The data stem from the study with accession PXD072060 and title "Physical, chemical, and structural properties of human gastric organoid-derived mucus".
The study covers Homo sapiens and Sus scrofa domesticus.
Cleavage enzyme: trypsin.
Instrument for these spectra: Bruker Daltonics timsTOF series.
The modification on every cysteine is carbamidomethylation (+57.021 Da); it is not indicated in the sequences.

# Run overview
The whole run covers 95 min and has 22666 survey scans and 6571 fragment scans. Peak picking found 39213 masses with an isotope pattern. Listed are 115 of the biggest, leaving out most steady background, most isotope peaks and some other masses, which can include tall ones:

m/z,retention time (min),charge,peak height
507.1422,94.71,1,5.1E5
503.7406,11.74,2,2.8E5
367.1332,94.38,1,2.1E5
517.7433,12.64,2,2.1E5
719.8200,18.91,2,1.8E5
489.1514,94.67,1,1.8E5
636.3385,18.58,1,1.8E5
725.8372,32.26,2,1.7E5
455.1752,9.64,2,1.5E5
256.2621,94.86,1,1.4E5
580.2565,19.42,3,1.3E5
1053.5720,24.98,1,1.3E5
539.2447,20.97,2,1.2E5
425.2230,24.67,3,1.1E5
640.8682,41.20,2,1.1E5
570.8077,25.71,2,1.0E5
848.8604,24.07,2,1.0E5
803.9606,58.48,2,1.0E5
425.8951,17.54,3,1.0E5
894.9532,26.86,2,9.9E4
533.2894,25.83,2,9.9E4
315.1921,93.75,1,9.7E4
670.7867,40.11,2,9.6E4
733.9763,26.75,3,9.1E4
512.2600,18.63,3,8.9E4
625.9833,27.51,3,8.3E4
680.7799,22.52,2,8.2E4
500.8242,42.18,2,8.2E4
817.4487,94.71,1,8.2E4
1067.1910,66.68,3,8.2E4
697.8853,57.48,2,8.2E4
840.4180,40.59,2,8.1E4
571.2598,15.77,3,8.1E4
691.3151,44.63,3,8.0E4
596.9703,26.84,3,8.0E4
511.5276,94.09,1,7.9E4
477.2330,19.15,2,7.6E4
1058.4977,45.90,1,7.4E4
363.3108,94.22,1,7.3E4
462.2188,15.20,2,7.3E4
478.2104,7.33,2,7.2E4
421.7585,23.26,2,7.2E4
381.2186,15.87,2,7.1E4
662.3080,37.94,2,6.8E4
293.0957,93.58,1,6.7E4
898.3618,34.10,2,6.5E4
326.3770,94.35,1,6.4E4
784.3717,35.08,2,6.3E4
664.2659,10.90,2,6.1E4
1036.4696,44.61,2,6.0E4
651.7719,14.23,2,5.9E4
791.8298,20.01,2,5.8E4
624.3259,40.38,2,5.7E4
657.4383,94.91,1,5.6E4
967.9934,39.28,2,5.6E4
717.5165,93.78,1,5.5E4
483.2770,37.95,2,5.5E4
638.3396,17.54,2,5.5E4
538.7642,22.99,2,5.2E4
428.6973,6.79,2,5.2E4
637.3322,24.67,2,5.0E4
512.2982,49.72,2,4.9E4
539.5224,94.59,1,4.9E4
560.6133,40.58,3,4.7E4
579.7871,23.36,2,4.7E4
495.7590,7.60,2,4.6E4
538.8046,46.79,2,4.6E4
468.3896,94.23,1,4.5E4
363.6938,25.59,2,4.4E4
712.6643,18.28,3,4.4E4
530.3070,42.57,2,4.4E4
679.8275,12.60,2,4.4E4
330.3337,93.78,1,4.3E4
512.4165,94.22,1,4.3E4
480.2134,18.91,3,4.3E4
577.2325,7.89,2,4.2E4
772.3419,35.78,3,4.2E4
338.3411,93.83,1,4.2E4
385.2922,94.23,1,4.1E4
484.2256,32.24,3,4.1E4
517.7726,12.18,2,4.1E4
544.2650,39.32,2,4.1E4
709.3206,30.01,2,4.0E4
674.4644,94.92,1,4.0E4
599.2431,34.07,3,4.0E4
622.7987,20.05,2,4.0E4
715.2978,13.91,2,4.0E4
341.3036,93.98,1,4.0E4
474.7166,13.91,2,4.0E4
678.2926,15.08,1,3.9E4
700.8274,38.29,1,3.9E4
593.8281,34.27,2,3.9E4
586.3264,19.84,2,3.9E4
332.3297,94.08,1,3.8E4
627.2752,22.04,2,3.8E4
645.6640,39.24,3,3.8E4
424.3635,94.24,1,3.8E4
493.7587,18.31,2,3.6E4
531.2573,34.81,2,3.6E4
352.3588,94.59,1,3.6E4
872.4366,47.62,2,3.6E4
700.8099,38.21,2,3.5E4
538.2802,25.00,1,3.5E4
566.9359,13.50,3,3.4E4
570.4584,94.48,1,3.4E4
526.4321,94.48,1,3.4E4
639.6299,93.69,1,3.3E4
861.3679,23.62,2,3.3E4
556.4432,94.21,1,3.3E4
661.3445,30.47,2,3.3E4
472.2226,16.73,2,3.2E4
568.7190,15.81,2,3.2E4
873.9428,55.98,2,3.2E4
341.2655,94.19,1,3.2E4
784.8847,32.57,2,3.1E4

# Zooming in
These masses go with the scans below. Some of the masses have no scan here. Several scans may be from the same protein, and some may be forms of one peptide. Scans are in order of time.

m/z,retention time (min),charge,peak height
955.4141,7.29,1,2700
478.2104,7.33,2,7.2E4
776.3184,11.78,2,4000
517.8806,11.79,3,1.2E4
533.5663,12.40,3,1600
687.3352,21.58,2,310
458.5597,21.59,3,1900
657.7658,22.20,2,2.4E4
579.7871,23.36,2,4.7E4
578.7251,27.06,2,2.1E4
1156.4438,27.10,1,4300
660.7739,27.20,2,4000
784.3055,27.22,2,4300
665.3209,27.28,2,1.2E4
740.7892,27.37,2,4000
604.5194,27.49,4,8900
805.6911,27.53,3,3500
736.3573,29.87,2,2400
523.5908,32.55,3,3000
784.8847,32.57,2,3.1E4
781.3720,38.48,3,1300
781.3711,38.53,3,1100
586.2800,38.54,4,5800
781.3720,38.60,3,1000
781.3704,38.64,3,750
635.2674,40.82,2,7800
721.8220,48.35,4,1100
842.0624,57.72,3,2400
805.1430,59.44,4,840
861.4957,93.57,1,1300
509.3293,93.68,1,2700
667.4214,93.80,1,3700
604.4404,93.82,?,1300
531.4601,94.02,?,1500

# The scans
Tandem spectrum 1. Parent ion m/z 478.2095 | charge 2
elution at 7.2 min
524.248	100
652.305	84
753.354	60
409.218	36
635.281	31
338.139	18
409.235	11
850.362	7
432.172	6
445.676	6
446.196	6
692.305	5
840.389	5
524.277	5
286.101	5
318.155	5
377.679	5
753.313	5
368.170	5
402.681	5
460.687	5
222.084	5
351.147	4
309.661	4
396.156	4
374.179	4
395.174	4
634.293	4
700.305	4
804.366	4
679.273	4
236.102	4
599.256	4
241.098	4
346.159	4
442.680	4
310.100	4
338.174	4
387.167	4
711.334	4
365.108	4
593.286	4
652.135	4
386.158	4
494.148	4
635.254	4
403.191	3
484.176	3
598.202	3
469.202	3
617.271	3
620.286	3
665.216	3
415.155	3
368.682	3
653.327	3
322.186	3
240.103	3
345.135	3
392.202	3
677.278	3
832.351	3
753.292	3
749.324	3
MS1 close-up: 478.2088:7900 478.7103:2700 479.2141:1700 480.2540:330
Match: DSTQDSFR
Match probability: 0.99
From: Mucin-5AC (MUC5AC, P98088)
Annotation: 286.101 (b3-H2O+), 322.186 (y2+), 368.170 (y6-H2O++), 409.218 (y3+), 432.172 (b4+), 469.202 (parent-H2O++), 524.248 (y4+), 634.293 (y5-H2O+), 635.281 (y5-NH3+), 652.305 (y5+), 753.354 (y6+), 840.389 (y7+)

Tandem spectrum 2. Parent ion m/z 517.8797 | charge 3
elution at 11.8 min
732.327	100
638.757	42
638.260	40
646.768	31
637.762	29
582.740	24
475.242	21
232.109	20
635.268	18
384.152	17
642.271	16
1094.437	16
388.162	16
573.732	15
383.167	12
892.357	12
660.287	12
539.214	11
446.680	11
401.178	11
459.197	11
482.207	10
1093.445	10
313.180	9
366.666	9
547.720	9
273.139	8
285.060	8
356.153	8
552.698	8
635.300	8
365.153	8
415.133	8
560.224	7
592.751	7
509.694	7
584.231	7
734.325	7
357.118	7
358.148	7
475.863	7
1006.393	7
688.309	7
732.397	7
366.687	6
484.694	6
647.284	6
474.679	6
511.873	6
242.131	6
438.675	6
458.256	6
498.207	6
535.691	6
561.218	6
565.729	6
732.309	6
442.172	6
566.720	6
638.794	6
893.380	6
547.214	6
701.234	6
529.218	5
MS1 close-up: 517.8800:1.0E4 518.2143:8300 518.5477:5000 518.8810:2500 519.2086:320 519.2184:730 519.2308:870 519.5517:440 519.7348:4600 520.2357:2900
Match: CVQASNCPCYHR
Match probability: 0.99
From: Mucin-5AC (MUC5AC, P98088)
Annotation: 232.109 (a2+), 358.148 (y5-NH3++), 366.666 (y5++), 388.162 (b3+), 401.178 (QASN internal), 442.172 (b4-NH3+), 446.680 (y6++), 459.197 (b4+), 475.242 (y3+), 511.873 (parent-H2O+++), 547.214 (y8++), 573.732 (y9-H2O++), 582.740 (y9++), 635.268 (y4+), 637.762 (y10-H2O++), 638.260 (y10-NH3++), 638.757 (y10-NH3++ isotope), 642.271 (b6-H2O+), 646.768 (y10++), 660.287 (b6+), 732.327 (y5+), 892.357 (y6+), 1006.393 (y7+), 1093.445 (y8+)

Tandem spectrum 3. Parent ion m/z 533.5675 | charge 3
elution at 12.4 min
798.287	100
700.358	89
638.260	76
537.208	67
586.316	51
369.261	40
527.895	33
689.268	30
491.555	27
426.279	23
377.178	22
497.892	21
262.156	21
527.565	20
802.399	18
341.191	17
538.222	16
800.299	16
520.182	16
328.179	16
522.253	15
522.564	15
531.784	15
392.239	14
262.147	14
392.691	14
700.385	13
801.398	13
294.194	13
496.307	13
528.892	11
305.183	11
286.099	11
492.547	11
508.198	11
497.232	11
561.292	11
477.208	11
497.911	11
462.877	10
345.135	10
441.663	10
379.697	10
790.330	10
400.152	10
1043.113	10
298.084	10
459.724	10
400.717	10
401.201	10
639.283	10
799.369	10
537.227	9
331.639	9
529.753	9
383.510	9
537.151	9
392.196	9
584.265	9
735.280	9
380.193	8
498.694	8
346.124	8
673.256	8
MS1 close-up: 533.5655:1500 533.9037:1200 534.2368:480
Match: IRVGCNTCTCDSR
Match probability: 0.99
From: Mucin-5AC (MUC5AC, P98088)
Annotation: 262.147 (y2+), 369.261 (b3+), 377.178 (y3+), 392.196 (b7-H2O++), 392.691 (b7-NH3++), 401.201 (b7++), 426.279 (b4+), 441.663 (y7-NH3++), 520.182 (y4-NH3+), 527.565 (parent-H2O+++), 527.895 (parent-NH3+++), 537.208 (y4+), 586.316 (b5+), 638.260 (y5+), 700.358 (b6+), 798.287 (y6+), 801.398 (b7+)

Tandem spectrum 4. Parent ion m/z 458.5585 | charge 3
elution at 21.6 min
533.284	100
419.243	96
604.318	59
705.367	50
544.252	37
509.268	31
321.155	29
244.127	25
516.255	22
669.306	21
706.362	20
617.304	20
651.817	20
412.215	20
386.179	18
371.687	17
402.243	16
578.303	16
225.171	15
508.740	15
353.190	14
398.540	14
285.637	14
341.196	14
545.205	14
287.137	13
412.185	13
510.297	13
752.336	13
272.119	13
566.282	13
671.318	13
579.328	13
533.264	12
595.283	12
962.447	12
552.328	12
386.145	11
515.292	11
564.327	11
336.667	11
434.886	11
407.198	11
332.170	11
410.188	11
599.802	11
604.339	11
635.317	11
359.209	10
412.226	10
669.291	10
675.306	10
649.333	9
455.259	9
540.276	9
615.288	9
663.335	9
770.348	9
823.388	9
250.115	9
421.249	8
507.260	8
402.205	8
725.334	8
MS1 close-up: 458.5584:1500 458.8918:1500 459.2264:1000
Match: APKDPCTANPFR
Match probability: 0.99
From: Mucin-5AC (MUC5AC, P98088) (or a close relative)
Annotation: 244.127 (KD internal), 287.137 (TAN internal), 353.190 (y6++), 412.185 (b8-H2O++), 412.215 (b4+), 419.243 (y3+), 509.268 (b5+), 516.255 (y4-NH3+), 533.284 (y4+), 604.318 (y5+), 651.817 (y11++), 669.306 (b6+), 705.367 (y6+), 752.336 (b7-H2O+), 770.348 (b7+), 823.388 (b8-H2O+), 962.447 (y8+)

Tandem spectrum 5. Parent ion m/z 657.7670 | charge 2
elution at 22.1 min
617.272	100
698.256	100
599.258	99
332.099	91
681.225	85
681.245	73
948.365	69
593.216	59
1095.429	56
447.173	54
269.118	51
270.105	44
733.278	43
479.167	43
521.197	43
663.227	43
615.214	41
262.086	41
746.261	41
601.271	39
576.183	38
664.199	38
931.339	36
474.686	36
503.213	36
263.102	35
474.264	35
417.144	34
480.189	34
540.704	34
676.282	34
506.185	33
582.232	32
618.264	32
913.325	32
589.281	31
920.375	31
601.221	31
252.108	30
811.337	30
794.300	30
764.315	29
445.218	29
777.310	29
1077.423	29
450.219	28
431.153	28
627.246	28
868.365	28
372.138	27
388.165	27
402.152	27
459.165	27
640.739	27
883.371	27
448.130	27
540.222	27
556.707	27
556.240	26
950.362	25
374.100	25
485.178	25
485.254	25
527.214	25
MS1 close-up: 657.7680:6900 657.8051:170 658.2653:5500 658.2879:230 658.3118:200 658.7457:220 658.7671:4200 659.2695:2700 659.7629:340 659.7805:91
Match: GQTCGLCGNFNS
Match probability: 0.99
From: Mucin-5AC (MUC5AC, P98088)
Annotation: 270.105 (b3-NH3+), 388.165 (GLCG internal), 447.173 (b4+), 479.167 (CGNF internal), 521.197 (y5-NH3+), 589.281 (a6+), 599.258 (b6-H2O+), 617.272 (b6+), 681.225 (y6-NH3+), 698.256 (y6+), 777.310 (b7+), 794.300 (y7-NH3+), 811.337 (y7+), 868.365 (y8+), 920.375 (a9+), 931.339 (b9-NH3+), 948.365 (b9+), 1077.423 (b10-H2O+), 1095.429 (b10+)

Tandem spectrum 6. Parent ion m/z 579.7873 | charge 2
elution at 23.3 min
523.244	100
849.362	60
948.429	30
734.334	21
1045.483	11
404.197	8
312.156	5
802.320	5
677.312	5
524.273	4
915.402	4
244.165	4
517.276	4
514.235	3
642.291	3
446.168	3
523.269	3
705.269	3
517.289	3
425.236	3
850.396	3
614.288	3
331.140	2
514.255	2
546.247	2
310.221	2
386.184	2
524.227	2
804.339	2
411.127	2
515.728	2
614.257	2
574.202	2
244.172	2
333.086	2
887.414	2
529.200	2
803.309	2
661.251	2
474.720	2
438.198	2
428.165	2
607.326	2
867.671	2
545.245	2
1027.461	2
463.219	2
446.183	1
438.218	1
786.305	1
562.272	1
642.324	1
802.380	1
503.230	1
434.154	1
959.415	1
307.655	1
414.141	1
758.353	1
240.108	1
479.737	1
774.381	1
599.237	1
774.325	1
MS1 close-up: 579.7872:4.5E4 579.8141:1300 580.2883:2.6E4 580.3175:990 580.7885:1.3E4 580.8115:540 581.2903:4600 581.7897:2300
Match: IPVDGCICPK
Match probability: 0.99
From: Mucin-5AC (MUC5AC, P98088)
Annotation: 244.165 (y2+), 312.156 (PVD internal), 333.086 (DGC internal), 386.184 (y3-H2O+), 404.197 (y3+), 425.236 (b4+), 434.154 (CIC internal), 446.168 (DGCI internal), 474.720 (y8++), 514.235 (y9-H2O++), 517.276 (y4+), 523.244 (y9++), 642.291 (b6+), 677.312 (y5+), 734.334 (y6+), 849.362 (y7+), 887.414 (a8+), 915.402 (b8+), 948.429 (y8+), 1027.461 (y9-H2O+), 1045.483 (y9+)

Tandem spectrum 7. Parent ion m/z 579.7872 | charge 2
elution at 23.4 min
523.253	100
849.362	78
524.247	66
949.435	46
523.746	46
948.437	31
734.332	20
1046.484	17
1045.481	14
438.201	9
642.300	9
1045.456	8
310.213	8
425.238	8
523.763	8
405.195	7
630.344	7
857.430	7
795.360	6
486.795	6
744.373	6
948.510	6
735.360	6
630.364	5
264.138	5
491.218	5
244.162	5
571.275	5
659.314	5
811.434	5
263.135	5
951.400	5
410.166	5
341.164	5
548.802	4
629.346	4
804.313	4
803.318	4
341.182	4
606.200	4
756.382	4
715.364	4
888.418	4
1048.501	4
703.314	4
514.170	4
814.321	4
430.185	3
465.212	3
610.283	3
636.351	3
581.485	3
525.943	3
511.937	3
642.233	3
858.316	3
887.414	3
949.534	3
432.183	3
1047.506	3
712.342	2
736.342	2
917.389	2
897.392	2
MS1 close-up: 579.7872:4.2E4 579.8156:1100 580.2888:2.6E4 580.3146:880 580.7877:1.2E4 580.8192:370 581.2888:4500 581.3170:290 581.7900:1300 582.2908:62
The same precursor as scan 6 and at about the same time. Shared peaks include that scan's b4+, b6+, y2+, y6+, y7+, y8+, y9+ and y9++.
Match: IPVDGCICPK
Match probability: 0.99
From: Mucin-5AC (MUC5AC, P98088)
Annotation: 244.162 (y2+), 310.213 (b3+), 425.238 (b4+), 523.253 (y9++), 571.275 (parent-NH3++), 642.300 (b6+), 734.332 (y6+), 849.362 (y7+), 897.392 (b8-H2O+), 948.437 (y8+), 1045.481 (y9+), 1046.484 (y9+ isotope)

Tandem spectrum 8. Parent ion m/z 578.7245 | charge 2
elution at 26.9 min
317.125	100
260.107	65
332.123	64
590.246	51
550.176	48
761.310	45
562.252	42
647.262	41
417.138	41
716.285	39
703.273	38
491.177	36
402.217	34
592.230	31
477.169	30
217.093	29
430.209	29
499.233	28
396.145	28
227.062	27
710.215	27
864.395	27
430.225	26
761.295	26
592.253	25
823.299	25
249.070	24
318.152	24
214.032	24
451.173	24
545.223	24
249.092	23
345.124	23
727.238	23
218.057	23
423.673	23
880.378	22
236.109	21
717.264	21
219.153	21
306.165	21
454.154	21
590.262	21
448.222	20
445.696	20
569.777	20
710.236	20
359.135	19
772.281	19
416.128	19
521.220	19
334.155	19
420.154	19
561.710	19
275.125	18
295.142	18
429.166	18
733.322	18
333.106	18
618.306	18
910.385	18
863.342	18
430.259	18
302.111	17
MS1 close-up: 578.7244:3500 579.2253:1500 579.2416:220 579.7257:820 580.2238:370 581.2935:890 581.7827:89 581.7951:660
Match: VCGLCGNFDD
Match probability: 0.99
From: Mucin-5AC (MUC5AC, P98088) (or a close relative)
Annotation: 249.070 (y2+), 260.107 (b2+), 317.125 (b3+), 396.145 (y3+), 402.217 (a4+), 430.209 (b4+), 491.177 (CGLC internal), 550.176 (y5-NH3+), 562.252 (a5+), 590.246 (b5+), 647.262 (b6+), 710.215 (y6-NH3+), 727.238 (y6+), 761.310 (b7+), 823.299 (y7-NH3+)

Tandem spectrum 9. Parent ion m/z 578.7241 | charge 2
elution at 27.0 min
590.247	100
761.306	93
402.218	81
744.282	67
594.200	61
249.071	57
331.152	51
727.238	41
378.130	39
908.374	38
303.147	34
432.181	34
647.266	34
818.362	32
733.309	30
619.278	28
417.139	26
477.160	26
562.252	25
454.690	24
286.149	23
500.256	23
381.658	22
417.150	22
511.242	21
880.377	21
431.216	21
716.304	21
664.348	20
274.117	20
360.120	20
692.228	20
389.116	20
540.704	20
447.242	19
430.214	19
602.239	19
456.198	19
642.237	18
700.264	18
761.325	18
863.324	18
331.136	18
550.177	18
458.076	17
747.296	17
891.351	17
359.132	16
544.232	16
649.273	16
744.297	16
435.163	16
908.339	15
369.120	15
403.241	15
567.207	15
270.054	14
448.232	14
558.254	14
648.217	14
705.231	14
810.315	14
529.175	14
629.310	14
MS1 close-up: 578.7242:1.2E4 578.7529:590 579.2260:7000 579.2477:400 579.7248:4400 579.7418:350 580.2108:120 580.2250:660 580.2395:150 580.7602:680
The same precursor as scan 8 and at about the same time. The peaks in common include scan 8's b4+, b5+, b6+, b7+, y2+ and y6+.
Match: VCGLCGNFDD
Match probability: 0.98
From: Mucin-5AC (MUC5AC, P98088) (or a close relative)
Annotation: 249.071 (y2+), 378.130 (y3-H2O+), 402.218 (a4+), 430.214 (b4+), 550.177 (y5-NH3+), 562.252 (a5+), 567.207 (y5+), 590.247 (b5+), 647.266 (b6+), 727.238 (y6+), 733.309 (a7+), 744.282 (b7-NH3+), 761.306 (b7+), 891.351 (b8-NH3+), 908.374 (b8+)

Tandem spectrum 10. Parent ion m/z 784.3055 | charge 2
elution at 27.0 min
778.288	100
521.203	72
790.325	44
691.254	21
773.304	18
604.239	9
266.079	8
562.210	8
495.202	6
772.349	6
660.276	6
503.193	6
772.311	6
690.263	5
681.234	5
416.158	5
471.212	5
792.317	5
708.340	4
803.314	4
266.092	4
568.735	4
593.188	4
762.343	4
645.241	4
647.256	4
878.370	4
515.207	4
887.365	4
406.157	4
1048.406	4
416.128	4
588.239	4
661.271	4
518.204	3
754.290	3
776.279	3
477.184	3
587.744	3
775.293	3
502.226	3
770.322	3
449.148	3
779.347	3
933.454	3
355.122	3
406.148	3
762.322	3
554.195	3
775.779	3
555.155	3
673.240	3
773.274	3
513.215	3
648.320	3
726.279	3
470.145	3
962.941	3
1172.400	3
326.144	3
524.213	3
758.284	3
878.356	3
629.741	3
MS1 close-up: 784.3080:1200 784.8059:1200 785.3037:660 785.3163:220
Match: WSCQEVPCPGTCS
Match probability: 0.99
From: Mucin-5AC (MUC5AC, P98088)
Annotation: 266.079 (y2+), 406.157 (a3+), 416.158 (CPGT internal), 503.193 (y5-H2O+), 513.215 (PCPGT internal), 521.203 (y5+), 562.210 (b4+), 673.240 (b5-H2O+), 681.234 (y6+), 691.254 (b5+), 762.322 (a6+), 772.311 (b6-H2O+), 773.304 (b6-NH3+), 775.293 (parent-H2O++), 775.779 (parent-NH3++), 776.279 (parent-NH3++ isotope), 778.288 (y7+), 790.325 (b6+), 887.365 (b7+)

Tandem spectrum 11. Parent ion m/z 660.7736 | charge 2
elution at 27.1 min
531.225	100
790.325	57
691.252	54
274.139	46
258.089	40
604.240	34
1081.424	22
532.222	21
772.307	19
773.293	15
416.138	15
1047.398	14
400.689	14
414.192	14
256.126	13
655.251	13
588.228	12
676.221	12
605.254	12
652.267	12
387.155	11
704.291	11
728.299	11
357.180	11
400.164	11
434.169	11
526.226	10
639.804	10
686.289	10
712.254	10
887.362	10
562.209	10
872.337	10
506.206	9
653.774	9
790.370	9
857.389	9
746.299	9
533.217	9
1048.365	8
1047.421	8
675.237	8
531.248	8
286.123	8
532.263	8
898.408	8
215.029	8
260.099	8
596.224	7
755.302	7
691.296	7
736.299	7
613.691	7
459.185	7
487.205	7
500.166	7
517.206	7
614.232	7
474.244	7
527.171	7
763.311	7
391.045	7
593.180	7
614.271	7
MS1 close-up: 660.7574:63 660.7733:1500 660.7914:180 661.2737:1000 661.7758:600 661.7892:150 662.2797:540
Against scan 10, this peptide measures about 247.06 Da lighter. The two peak together, so the shorter may have broken off the longer in the ion source. Recurring here: that scan's b4+, b5+, b6+ and b7+. Shifted by that mass: scan 10's y5+ to 274.139 (y3+ here), y6+ to 434.169 (y4+ here), y7+ to 531.225 (y5+ here).
Match: WSCQEVPCPGT
Match probability: 0.99
From: Mucin-5AC (MUC5AC, P98088)
Annotation: 256.126 (y3-H2O+), 258.089 (PC internal), 274.139 (y3+), 416.138 (b3-H2O+), 434.169 (y4+), 517.206 (CQEV internal), 531.225 (y5+), 562.209 (b4+), 652.267 (parent-NH3++), 691.252 (b5+), 772.307 (b6-H2O+), 773.293 (b6-NH3+), 790.325 (b6+), 887.362 (b7+), 1047.398 (b8+), 1047.421 (y9+)

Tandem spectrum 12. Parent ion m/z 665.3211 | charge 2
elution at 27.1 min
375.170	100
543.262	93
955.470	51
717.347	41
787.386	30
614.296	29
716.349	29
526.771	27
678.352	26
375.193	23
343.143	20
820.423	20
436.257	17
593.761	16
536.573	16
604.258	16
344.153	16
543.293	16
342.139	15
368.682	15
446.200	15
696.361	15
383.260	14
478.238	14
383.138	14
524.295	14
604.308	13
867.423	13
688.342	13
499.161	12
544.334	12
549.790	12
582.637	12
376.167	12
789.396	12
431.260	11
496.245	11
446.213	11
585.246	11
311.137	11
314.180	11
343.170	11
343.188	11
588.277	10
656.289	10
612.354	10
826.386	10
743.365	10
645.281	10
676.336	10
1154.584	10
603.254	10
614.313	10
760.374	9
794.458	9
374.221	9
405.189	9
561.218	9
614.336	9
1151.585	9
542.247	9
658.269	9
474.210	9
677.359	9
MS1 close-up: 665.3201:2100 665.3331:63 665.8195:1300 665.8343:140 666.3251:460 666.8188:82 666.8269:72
Match: LSCIGGQAPAPVC
Match probability: 0.99
From: Mucin-5AC (MUC5AC, P98088)
Annotation: 343.143 (b3-H2O+), 375.170 (y3+), 446.213 (y4+), 543.262 (y5+), 588.277 (b6+), 614.296 (y6+), 688.342 (a7+), 716.349 (b7+), 787.386 (b8+), 955.470 (b10+), 1151.585 (b12+)

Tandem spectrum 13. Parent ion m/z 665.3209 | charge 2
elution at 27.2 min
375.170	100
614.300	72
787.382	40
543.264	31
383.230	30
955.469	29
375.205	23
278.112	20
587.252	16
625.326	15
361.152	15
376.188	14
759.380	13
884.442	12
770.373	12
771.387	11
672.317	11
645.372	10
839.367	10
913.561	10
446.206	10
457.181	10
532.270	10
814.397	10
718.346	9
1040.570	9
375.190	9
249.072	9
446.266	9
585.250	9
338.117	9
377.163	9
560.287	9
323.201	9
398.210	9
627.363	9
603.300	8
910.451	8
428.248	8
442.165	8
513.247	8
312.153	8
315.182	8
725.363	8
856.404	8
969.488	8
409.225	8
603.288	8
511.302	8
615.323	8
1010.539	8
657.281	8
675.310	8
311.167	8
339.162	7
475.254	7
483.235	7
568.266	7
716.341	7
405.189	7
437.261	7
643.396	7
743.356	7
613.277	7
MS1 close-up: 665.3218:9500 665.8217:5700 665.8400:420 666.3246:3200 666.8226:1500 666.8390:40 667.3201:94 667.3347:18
The same precursor as scan 12 and at about the same time. Recurring here: that scan's b7+, b8+, b10+, y3+, y4+, y5+ and y6+.
Match: LSCIGGQAPAPVC
Match probability: 0.99
From: Mucin-5AC (MUC5AC, P98088)
Annotation: 278.112 (y2+), 361.152 (b3+), 375.170 (y3+), 446.206 (y4+), 513.247 (b5-H2O+), 543.264 (y5+), 614.300 (y6+), 716.341 (b7+), 759.380 (a8+), 787.382 (b8+), 839.367 (y9-NH3+), 856.404 (y9+), 884.442 (b9+), 955.469 (b10+), 969.488 (y10+)

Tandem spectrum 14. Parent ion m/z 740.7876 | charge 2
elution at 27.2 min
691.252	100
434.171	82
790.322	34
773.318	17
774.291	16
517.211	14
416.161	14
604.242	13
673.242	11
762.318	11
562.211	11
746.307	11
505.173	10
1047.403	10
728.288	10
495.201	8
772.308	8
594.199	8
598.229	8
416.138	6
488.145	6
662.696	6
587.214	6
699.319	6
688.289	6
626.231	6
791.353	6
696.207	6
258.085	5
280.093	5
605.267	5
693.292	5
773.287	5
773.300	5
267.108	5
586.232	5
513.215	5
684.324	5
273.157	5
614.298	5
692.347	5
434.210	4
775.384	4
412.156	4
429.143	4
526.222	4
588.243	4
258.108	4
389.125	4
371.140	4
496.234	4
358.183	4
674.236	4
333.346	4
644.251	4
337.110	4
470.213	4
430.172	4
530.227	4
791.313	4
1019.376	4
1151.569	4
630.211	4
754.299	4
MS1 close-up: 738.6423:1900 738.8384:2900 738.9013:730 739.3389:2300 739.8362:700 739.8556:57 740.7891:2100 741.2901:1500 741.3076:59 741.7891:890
Relative to scan 10, this peptide measures about 87.04 Da lighter. The peaks in common include that scan's b4+, b5+ and b6+. Shifted by that mass: scan 10's y5+ to 434.171 (y4+ here), y6+ to 594.199 (y5+ here).
Match: WSCQEVPCPGTC
Match probability: 0.99
From: Mucin-5AC (MUC5AC, P98088)
Annotation: 258.108 (QE internal), 280.093 (y2+), 416.138 (b3-H2O+), 416.161 (y4-H2O+), 434.171 (y4+), 505.173 (SCQE internal), 513.215 (PCPGT internal), 517.211 (CQEV internal), 562.211 (b4+), 594.199 (y5+), 673.242 (b5-H2O+), 691.252 (b5+), 772.308 (b6-H2O+), 773.287 (b6-NH3+), 790.322 (b6+), 1047.403 (b8+)

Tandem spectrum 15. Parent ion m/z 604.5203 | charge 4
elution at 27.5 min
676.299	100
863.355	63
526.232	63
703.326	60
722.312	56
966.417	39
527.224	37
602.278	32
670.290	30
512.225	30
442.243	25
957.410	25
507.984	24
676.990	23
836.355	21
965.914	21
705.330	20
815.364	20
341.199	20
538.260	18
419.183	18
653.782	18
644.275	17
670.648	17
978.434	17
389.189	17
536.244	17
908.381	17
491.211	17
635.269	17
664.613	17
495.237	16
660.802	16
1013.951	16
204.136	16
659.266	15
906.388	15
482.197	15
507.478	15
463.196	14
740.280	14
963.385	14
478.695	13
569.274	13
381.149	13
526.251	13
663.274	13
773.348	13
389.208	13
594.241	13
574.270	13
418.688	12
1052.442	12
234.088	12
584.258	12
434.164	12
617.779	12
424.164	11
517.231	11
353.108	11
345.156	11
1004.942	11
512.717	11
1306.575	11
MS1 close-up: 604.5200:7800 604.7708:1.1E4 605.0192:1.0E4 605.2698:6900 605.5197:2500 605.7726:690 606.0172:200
Match: GSMIPNGESVHDSGAICTCTHGK
Match probability: 0.99
From: Mucin-5AC (MUC5AC, P98088)
Annotation: 204.136 (y2+), 341.199 (y3+), 389.189 (b4+), 442.243 (y4+), 584.258 (y5-H2O+), 602.278 (y5+), 653.782 (y12++), 676.299 (y19+++), 703.326 (y6+), 722.312 (y13++), 815.364 (y15++), 863.355 (y7+), 1004.942 (y19-H2O++), 1013.951 (y19++), 1306.575 (y12+)

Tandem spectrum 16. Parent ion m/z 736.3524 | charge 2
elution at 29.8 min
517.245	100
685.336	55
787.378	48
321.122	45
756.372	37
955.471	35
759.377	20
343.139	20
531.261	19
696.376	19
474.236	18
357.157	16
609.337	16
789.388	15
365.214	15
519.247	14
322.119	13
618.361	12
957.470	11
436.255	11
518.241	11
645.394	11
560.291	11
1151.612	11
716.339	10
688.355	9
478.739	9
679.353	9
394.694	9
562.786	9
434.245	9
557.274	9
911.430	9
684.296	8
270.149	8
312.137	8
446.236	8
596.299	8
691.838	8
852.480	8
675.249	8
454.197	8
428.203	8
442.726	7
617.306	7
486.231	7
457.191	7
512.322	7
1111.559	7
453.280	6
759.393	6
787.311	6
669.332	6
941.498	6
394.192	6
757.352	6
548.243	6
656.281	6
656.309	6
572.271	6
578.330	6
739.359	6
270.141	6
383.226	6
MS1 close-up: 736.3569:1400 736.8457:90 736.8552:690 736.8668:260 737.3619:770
Against scan 12, the neutral mass is about 142.06 Da heavier. Shared peaks include that scan's b7+, b8+ and b10+. Shifted by that mass: scan 12's y3+ to 517.245 (y5+ here), y5+ to 685.336 (y7+ here), y6+ to 756.372 (y8+ here).
Match: LSCIGGQAPAPVCAA
Match probability: 0.99
From: Mucin-5AC (MUC5AC, P98088)
Annotation: 321.122 (y3+), 343.139 (b3-H2O+), 357.157 (PVC internal), 474.236 (b4+), 517.245 (y5+), 531.261 (b5+), 685.336 (y7+), 716.339 (b7+), 756.372 (y8+), 787.378 (b8+), 955.471 (b10+), 1111.559 (y12+)

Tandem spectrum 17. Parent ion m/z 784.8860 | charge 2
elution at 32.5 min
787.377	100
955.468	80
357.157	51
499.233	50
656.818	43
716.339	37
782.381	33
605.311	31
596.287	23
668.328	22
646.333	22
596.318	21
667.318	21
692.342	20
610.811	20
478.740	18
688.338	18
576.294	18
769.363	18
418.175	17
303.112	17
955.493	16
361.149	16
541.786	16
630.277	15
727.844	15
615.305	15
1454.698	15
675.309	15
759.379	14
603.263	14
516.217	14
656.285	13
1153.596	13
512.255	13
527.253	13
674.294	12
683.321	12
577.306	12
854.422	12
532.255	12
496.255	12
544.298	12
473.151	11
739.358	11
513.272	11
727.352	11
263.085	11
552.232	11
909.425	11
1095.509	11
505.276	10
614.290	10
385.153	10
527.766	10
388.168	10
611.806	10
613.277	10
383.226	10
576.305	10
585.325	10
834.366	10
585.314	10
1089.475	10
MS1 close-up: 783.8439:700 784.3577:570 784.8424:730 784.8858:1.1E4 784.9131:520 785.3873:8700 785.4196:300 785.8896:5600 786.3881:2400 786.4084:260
Against scan 16, this peptide measures about 97.07 Da heavier. The peaks in common include that scan's b7+, b8+ and b10+.
Match: LSCIGGQAPAPVCAAP
Match probability: 0.90
From: Mucin-5AC (MUC5AC, P98088)
Annotation: 303.112 (CAA internal), 357.157 (PVC internal), 361.149 (b3+), 418.175 (y4+), 499.233 (PVCAA internal), 596.287 (PAPVCA internal), 614.290 (y6+), 688.338 (a7+), 716.339 (b7+), 759.379 (a8+), 769.363 (b8-H2O+), 782.381 (y8+), 787.377 (b8+), 955.468 (b10+), 1095.509 (y12+)

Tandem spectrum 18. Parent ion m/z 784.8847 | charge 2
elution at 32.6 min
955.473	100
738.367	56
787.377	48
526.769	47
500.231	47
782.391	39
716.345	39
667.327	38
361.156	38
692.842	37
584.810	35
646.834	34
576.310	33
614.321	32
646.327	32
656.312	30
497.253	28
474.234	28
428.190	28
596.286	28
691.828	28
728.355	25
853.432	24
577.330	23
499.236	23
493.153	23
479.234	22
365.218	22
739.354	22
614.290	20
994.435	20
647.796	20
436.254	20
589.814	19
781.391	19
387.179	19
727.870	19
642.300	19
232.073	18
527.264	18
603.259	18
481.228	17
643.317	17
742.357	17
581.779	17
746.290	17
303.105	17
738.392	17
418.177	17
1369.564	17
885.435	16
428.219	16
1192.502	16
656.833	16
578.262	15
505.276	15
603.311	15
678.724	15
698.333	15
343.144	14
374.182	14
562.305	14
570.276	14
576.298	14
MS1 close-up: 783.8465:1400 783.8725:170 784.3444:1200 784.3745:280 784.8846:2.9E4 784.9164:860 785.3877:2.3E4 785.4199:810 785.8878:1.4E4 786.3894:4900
Same precursor as scan 17 and at about the same time. The peaks in common include that scan's b3+, b7+, b8+, b10+, y4+ and y8+.
Match: LSCIGGQAPAPVCAAP
Match probability: 0.90
From: Mucin-5AC (MUC5AC, P98088)
Annotation: 343.144 (b3-H2O+), 361.156 (b3+), 365.218 (PAPV internal), 418.177 (y4+), 474.234 (b4+), 499.236 (PVCAA internal), 570.276 (b6-H2O+), 596.286 (PAPVCA internal), 698.333 (b7-H2O+), 716.345 (b7+), 782.391 (y8+), 787.377 (b8+), 853.432 (y9+), 955.473 (b10+)

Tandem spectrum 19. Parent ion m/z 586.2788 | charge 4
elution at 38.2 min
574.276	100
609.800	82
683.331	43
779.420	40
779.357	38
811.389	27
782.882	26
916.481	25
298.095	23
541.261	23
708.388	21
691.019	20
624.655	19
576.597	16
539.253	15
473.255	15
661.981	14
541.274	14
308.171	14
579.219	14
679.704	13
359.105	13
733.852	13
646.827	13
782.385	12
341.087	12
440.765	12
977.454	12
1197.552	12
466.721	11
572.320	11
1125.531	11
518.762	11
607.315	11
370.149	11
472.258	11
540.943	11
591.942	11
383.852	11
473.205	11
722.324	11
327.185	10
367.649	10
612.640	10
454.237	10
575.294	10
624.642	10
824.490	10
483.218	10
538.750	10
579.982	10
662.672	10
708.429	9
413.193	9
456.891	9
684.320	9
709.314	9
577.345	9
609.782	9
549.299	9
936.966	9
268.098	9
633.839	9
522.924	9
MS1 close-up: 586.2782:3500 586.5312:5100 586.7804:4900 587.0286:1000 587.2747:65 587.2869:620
Match: (-17.03)-QCSILHGPTFAACHAHVEPAR
Match probability: 0.99
From: Mucin-5AC (MUC5AC, P98088)
Annotation: 341.087 (b3-H2O+), 359.105 (b3+), 454.237 (y4-H2O+), 472.258 (y4+), 538.750 (y9++), 574.276 (y10++), 609.800 (y11++), 683.331 (y12++), 691.019 (y19+++), 708.388 (y6+), 722.324 (b6+), 733.852 (y13++), 779.357 (b7+), 779.420 (y7+), 782.385 (y14++), 916.481 (y8+), 977.454 (b9+)

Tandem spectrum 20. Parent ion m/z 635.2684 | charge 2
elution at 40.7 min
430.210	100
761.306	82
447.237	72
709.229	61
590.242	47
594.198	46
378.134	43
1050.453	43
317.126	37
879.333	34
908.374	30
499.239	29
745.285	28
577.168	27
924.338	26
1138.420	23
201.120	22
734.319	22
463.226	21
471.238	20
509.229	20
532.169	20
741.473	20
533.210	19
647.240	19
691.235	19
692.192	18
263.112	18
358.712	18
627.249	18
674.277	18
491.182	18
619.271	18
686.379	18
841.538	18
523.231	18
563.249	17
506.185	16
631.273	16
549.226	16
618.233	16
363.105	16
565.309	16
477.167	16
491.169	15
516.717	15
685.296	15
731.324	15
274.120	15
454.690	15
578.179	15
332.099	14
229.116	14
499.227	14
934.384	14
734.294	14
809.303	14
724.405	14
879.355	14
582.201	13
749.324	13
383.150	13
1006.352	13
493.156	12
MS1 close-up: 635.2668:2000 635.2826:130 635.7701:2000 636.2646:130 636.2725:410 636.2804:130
Against scan 8, this peptide measures about 113.09 Da heavier. The peaks in common include that scan's b3+, b4+, b5+ and b7+. Moved by the same mass: scan 8's y3+ to 509.229 (y4+ here).
Match: VCGLCGNFDDI
Match probability: 0.98
From: Mucin-5AC (MUC5AC, P98088)
Annotation: 229.116 (y2-H2O+), 317.126 (b3+), 332.099 (CGN internal), 430.210 (b4+), 509.229 (y4+), 590.242 (b5+), 761.306 (b7+), 908.374 (b8+), 1138.420 (b10+)

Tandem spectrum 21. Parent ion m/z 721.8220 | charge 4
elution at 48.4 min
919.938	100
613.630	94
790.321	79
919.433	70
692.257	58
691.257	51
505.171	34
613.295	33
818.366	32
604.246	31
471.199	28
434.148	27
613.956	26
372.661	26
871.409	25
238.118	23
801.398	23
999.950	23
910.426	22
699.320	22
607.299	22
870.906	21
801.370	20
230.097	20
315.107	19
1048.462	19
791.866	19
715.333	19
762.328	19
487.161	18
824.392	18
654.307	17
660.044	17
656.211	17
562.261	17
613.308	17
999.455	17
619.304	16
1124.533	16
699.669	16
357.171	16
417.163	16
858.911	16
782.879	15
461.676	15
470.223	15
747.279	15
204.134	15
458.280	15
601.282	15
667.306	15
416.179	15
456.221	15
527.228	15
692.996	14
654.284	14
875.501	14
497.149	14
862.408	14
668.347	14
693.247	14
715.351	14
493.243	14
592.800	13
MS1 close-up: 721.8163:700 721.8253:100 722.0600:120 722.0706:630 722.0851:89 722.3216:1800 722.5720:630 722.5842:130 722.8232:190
Match: WSCQEVPCPGTCSVLGGAHFSTFDGK
Match probability: 0.90
From: Mucin-5AC (MUC5AC, P98088)
Annotation: 204.134 (y2+), 434.148 (b3+), 505.171 (SCQE internal), 562.261 (y11++), 613.295 (y18+++), 654.307 (y6+), 668.347 (y13++), 691.257 (b5+), 762.328 (a6+), 782.879 (y15-H2O++), 790.321 (b6+), 791.866 (y15++), 801.370 (y7+), 862.408 (y17-NH3++), 870.906 (y17++), 871.409 (y17++ isotope), 910.426 (y18-H2O++), 919.433 (y18++), 919.938 (y18++ isotope), 999.455 (y19++), 999.950 (y19++ isotope)

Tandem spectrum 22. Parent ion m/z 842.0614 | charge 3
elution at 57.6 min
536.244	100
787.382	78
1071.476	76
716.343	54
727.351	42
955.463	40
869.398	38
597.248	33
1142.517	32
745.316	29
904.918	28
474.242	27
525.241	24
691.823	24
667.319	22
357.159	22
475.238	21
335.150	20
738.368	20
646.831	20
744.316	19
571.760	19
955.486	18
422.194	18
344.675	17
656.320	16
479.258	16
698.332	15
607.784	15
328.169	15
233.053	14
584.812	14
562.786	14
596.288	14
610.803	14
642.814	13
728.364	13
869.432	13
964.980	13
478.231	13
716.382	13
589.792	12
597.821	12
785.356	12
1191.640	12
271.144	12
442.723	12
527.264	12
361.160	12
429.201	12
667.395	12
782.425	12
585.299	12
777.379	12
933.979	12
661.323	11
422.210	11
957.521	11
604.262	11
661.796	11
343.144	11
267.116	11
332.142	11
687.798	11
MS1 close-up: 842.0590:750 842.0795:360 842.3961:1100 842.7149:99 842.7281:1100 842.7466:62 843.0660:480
Relative to scan 17, this peptide measures about 955.40 Da heavier. The peaks in common include that scan's b7+, b8+ and b10+.
Match: LSCIGGQAPAPVCAAPMVFFDCR
Match probability: 0.99
From: Mucin-5AC (MUC5AC, P98088)
Annotation: 328.169 (PMV internal), 335.150 (y2+), 343.144 (b3-H2O+), 357.159 (PVC internal), 361.160 (b3+), 422.194 (y6++), 474.242 (b4+), 475.238 (PMVF internal), 536.244 (y8++), 571.760 (y9++), 596.288 (PAPVCA internal), 597.248 (y4+), 698.332 (b7-H2O+), 716.343 (b7+), 744.316 (y5+), 785.356 (y13++), 787.382 (b8+), 869.398 (y15++), 904.918 (y16++), 955.463 (b10+), 1071.476 (y8+), 1142.517 (y9+)

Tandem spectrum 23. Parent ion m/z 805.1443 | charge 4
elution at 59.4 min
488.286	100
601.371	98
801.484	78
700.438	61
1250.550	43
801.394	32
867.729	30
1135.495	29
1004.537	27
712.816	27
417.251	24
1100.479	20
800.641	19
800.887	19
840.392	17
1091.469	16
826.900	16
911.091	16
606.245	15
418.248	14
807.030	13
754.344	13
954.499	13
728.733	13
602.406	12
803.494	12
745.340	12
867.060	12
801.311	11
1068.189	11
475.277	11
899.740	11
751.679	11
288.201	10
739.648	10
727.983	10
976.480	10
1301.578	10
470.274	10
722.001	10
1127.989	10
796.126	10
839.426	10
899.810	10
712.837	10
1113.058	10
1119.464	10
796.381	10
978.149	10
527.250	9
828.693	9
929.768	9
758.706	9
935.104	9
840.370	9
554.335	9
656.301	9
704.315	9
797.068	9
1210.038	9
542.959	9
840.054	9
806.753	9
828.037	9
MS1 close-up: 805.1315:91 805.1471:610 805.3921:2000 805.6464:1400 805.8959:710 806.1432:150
Match: QYTVHGDCSYVLTKPCDSSAFTVLAELR
Match probability: 0.90
From: Mucin-5AC (MUC5AC, P98088)
Annotation: 288.201 (y2+), 417.251 (y3+), 470.274 (y4-H2O+), 488.286 (y4+), 601.371 (y5+), 606.245 (b10++), 700.438 (y6+), 754.344 (b13-NH3++), 800.641 (parent-H2O++++), 800.887 (parent-NH3++++), 801.484 (y7+), 826.900 (b14++), 840.054 (b22+++), 840.392 (b22+++ isotope), 954.499 (y17++), 1091.469 (b19-NH3++), 1135.495 (b20++), 1250.550 (b22-H2O++)

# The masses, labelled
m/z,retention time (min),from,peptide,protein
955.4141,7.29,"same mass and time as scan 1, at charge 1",DSTQDSFR,MUC5AC
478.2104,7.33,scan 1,DSTQDSFR,MUC5AC
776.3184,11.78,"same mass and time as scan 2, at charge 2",CVQASNCPCYHR,MUC5AC
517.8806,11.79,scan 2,CVQASNCPCYHR,MUC5AC
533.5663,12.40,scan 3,IRVGCNTCTCDSR,MUC5AC
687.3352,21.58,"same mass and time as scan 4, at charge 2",APKDPCTANPFR,MUC5AC (or a close relative)
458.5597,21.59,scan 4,APKDPCTANPFR,MUC5AC (or a close relative)
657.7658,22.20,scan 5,GQTCGLCGNFNS,MUC5AC
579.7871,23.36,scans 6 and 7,IPVDGCICPK,MUC5AC
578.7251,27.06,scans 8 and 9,VCGLCGNFDD,MUC5AC (or a close relative)
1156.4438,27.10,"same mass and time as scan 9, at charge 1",VCGLCGNFDD,MUC5AC (or a close relative)
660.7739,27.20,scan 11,WSCQEVPCPGT,MUC5AC
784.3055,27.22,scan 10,WSCQEVPCPGTCS,MUC5AC
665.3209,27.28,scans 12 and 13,LSCIGGQAPAPVC,MUC5AC
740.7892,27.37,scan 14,WSCQEVPCPGTC,MUC5AC
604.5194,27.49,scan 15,GSMIPNGESVHDSGAICTCTHGK,MUC5AC
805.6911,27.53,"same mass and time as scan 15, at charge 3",GSMIPNGESVHDSGAICTCTHGK,MUC5AC
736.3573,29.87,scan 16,LSCIGGQAPAPVCAA,MUC5AC
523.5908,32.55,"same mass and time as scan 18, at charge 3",LSCIGGQAPAPVCAAP,MUC5AC
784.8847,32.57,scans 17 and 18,LSCIGGQAPAPVCAAP,MUC5AC
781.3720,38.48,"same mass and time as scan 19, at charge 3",(-17.03)-QCSILHGPTFAACHAHVEPAR,MUC5AC
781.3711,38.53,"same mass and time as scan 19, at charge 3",(-17.03)-QCSILHGPTFAACHAHVEPAR,MUC5AC
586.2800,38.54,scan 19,(-17.03)-QCSILHGPTFAACHAHVEPAR,MUC5AC
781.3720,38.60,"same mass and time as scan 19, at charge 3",(-17.03)-QCSILHGPTFAACHAHVEPAR,MUC5AC
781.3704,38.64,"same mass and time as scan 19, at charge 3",(-17.03)-QCSILHGPTFAACHAHVEPAR,MUC5AC
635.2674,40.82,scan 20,VCGLCGNFDDI,MUC5AC
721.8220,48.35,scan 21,WSCQEVPCPGTCSVLGGAHFSTFDGK,MUC5AC
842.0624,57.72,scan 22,LSCIGGQAPAPVCAAPMVFFDCR,MUC5AC
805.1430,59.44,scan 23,QYTVHGDCSYVLTKPCDSSAFTVLAELR,MUC5AC
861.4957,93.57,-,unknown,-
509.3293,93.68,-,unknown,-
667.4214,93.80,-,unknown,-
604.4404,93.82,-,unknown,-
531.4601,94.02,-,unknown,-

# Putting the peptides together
- Scans 1, 2, 3, 4, 5, 6, 7, 8, 9, 10, 11, 12, 13, 14, 15, 16, 17, 18, 19, 20, 21, 22 and 23: 19 peptides of Mucin-5AC (MUC5AC, P98088). These scans cover residues 423-476, 565-576, 736-745, 755-812, 878-890, 938-945, 1032-1042, 1076-1087 and 1094-1114 of its 5654 residues. 2 of the peptides could also come from a close relative.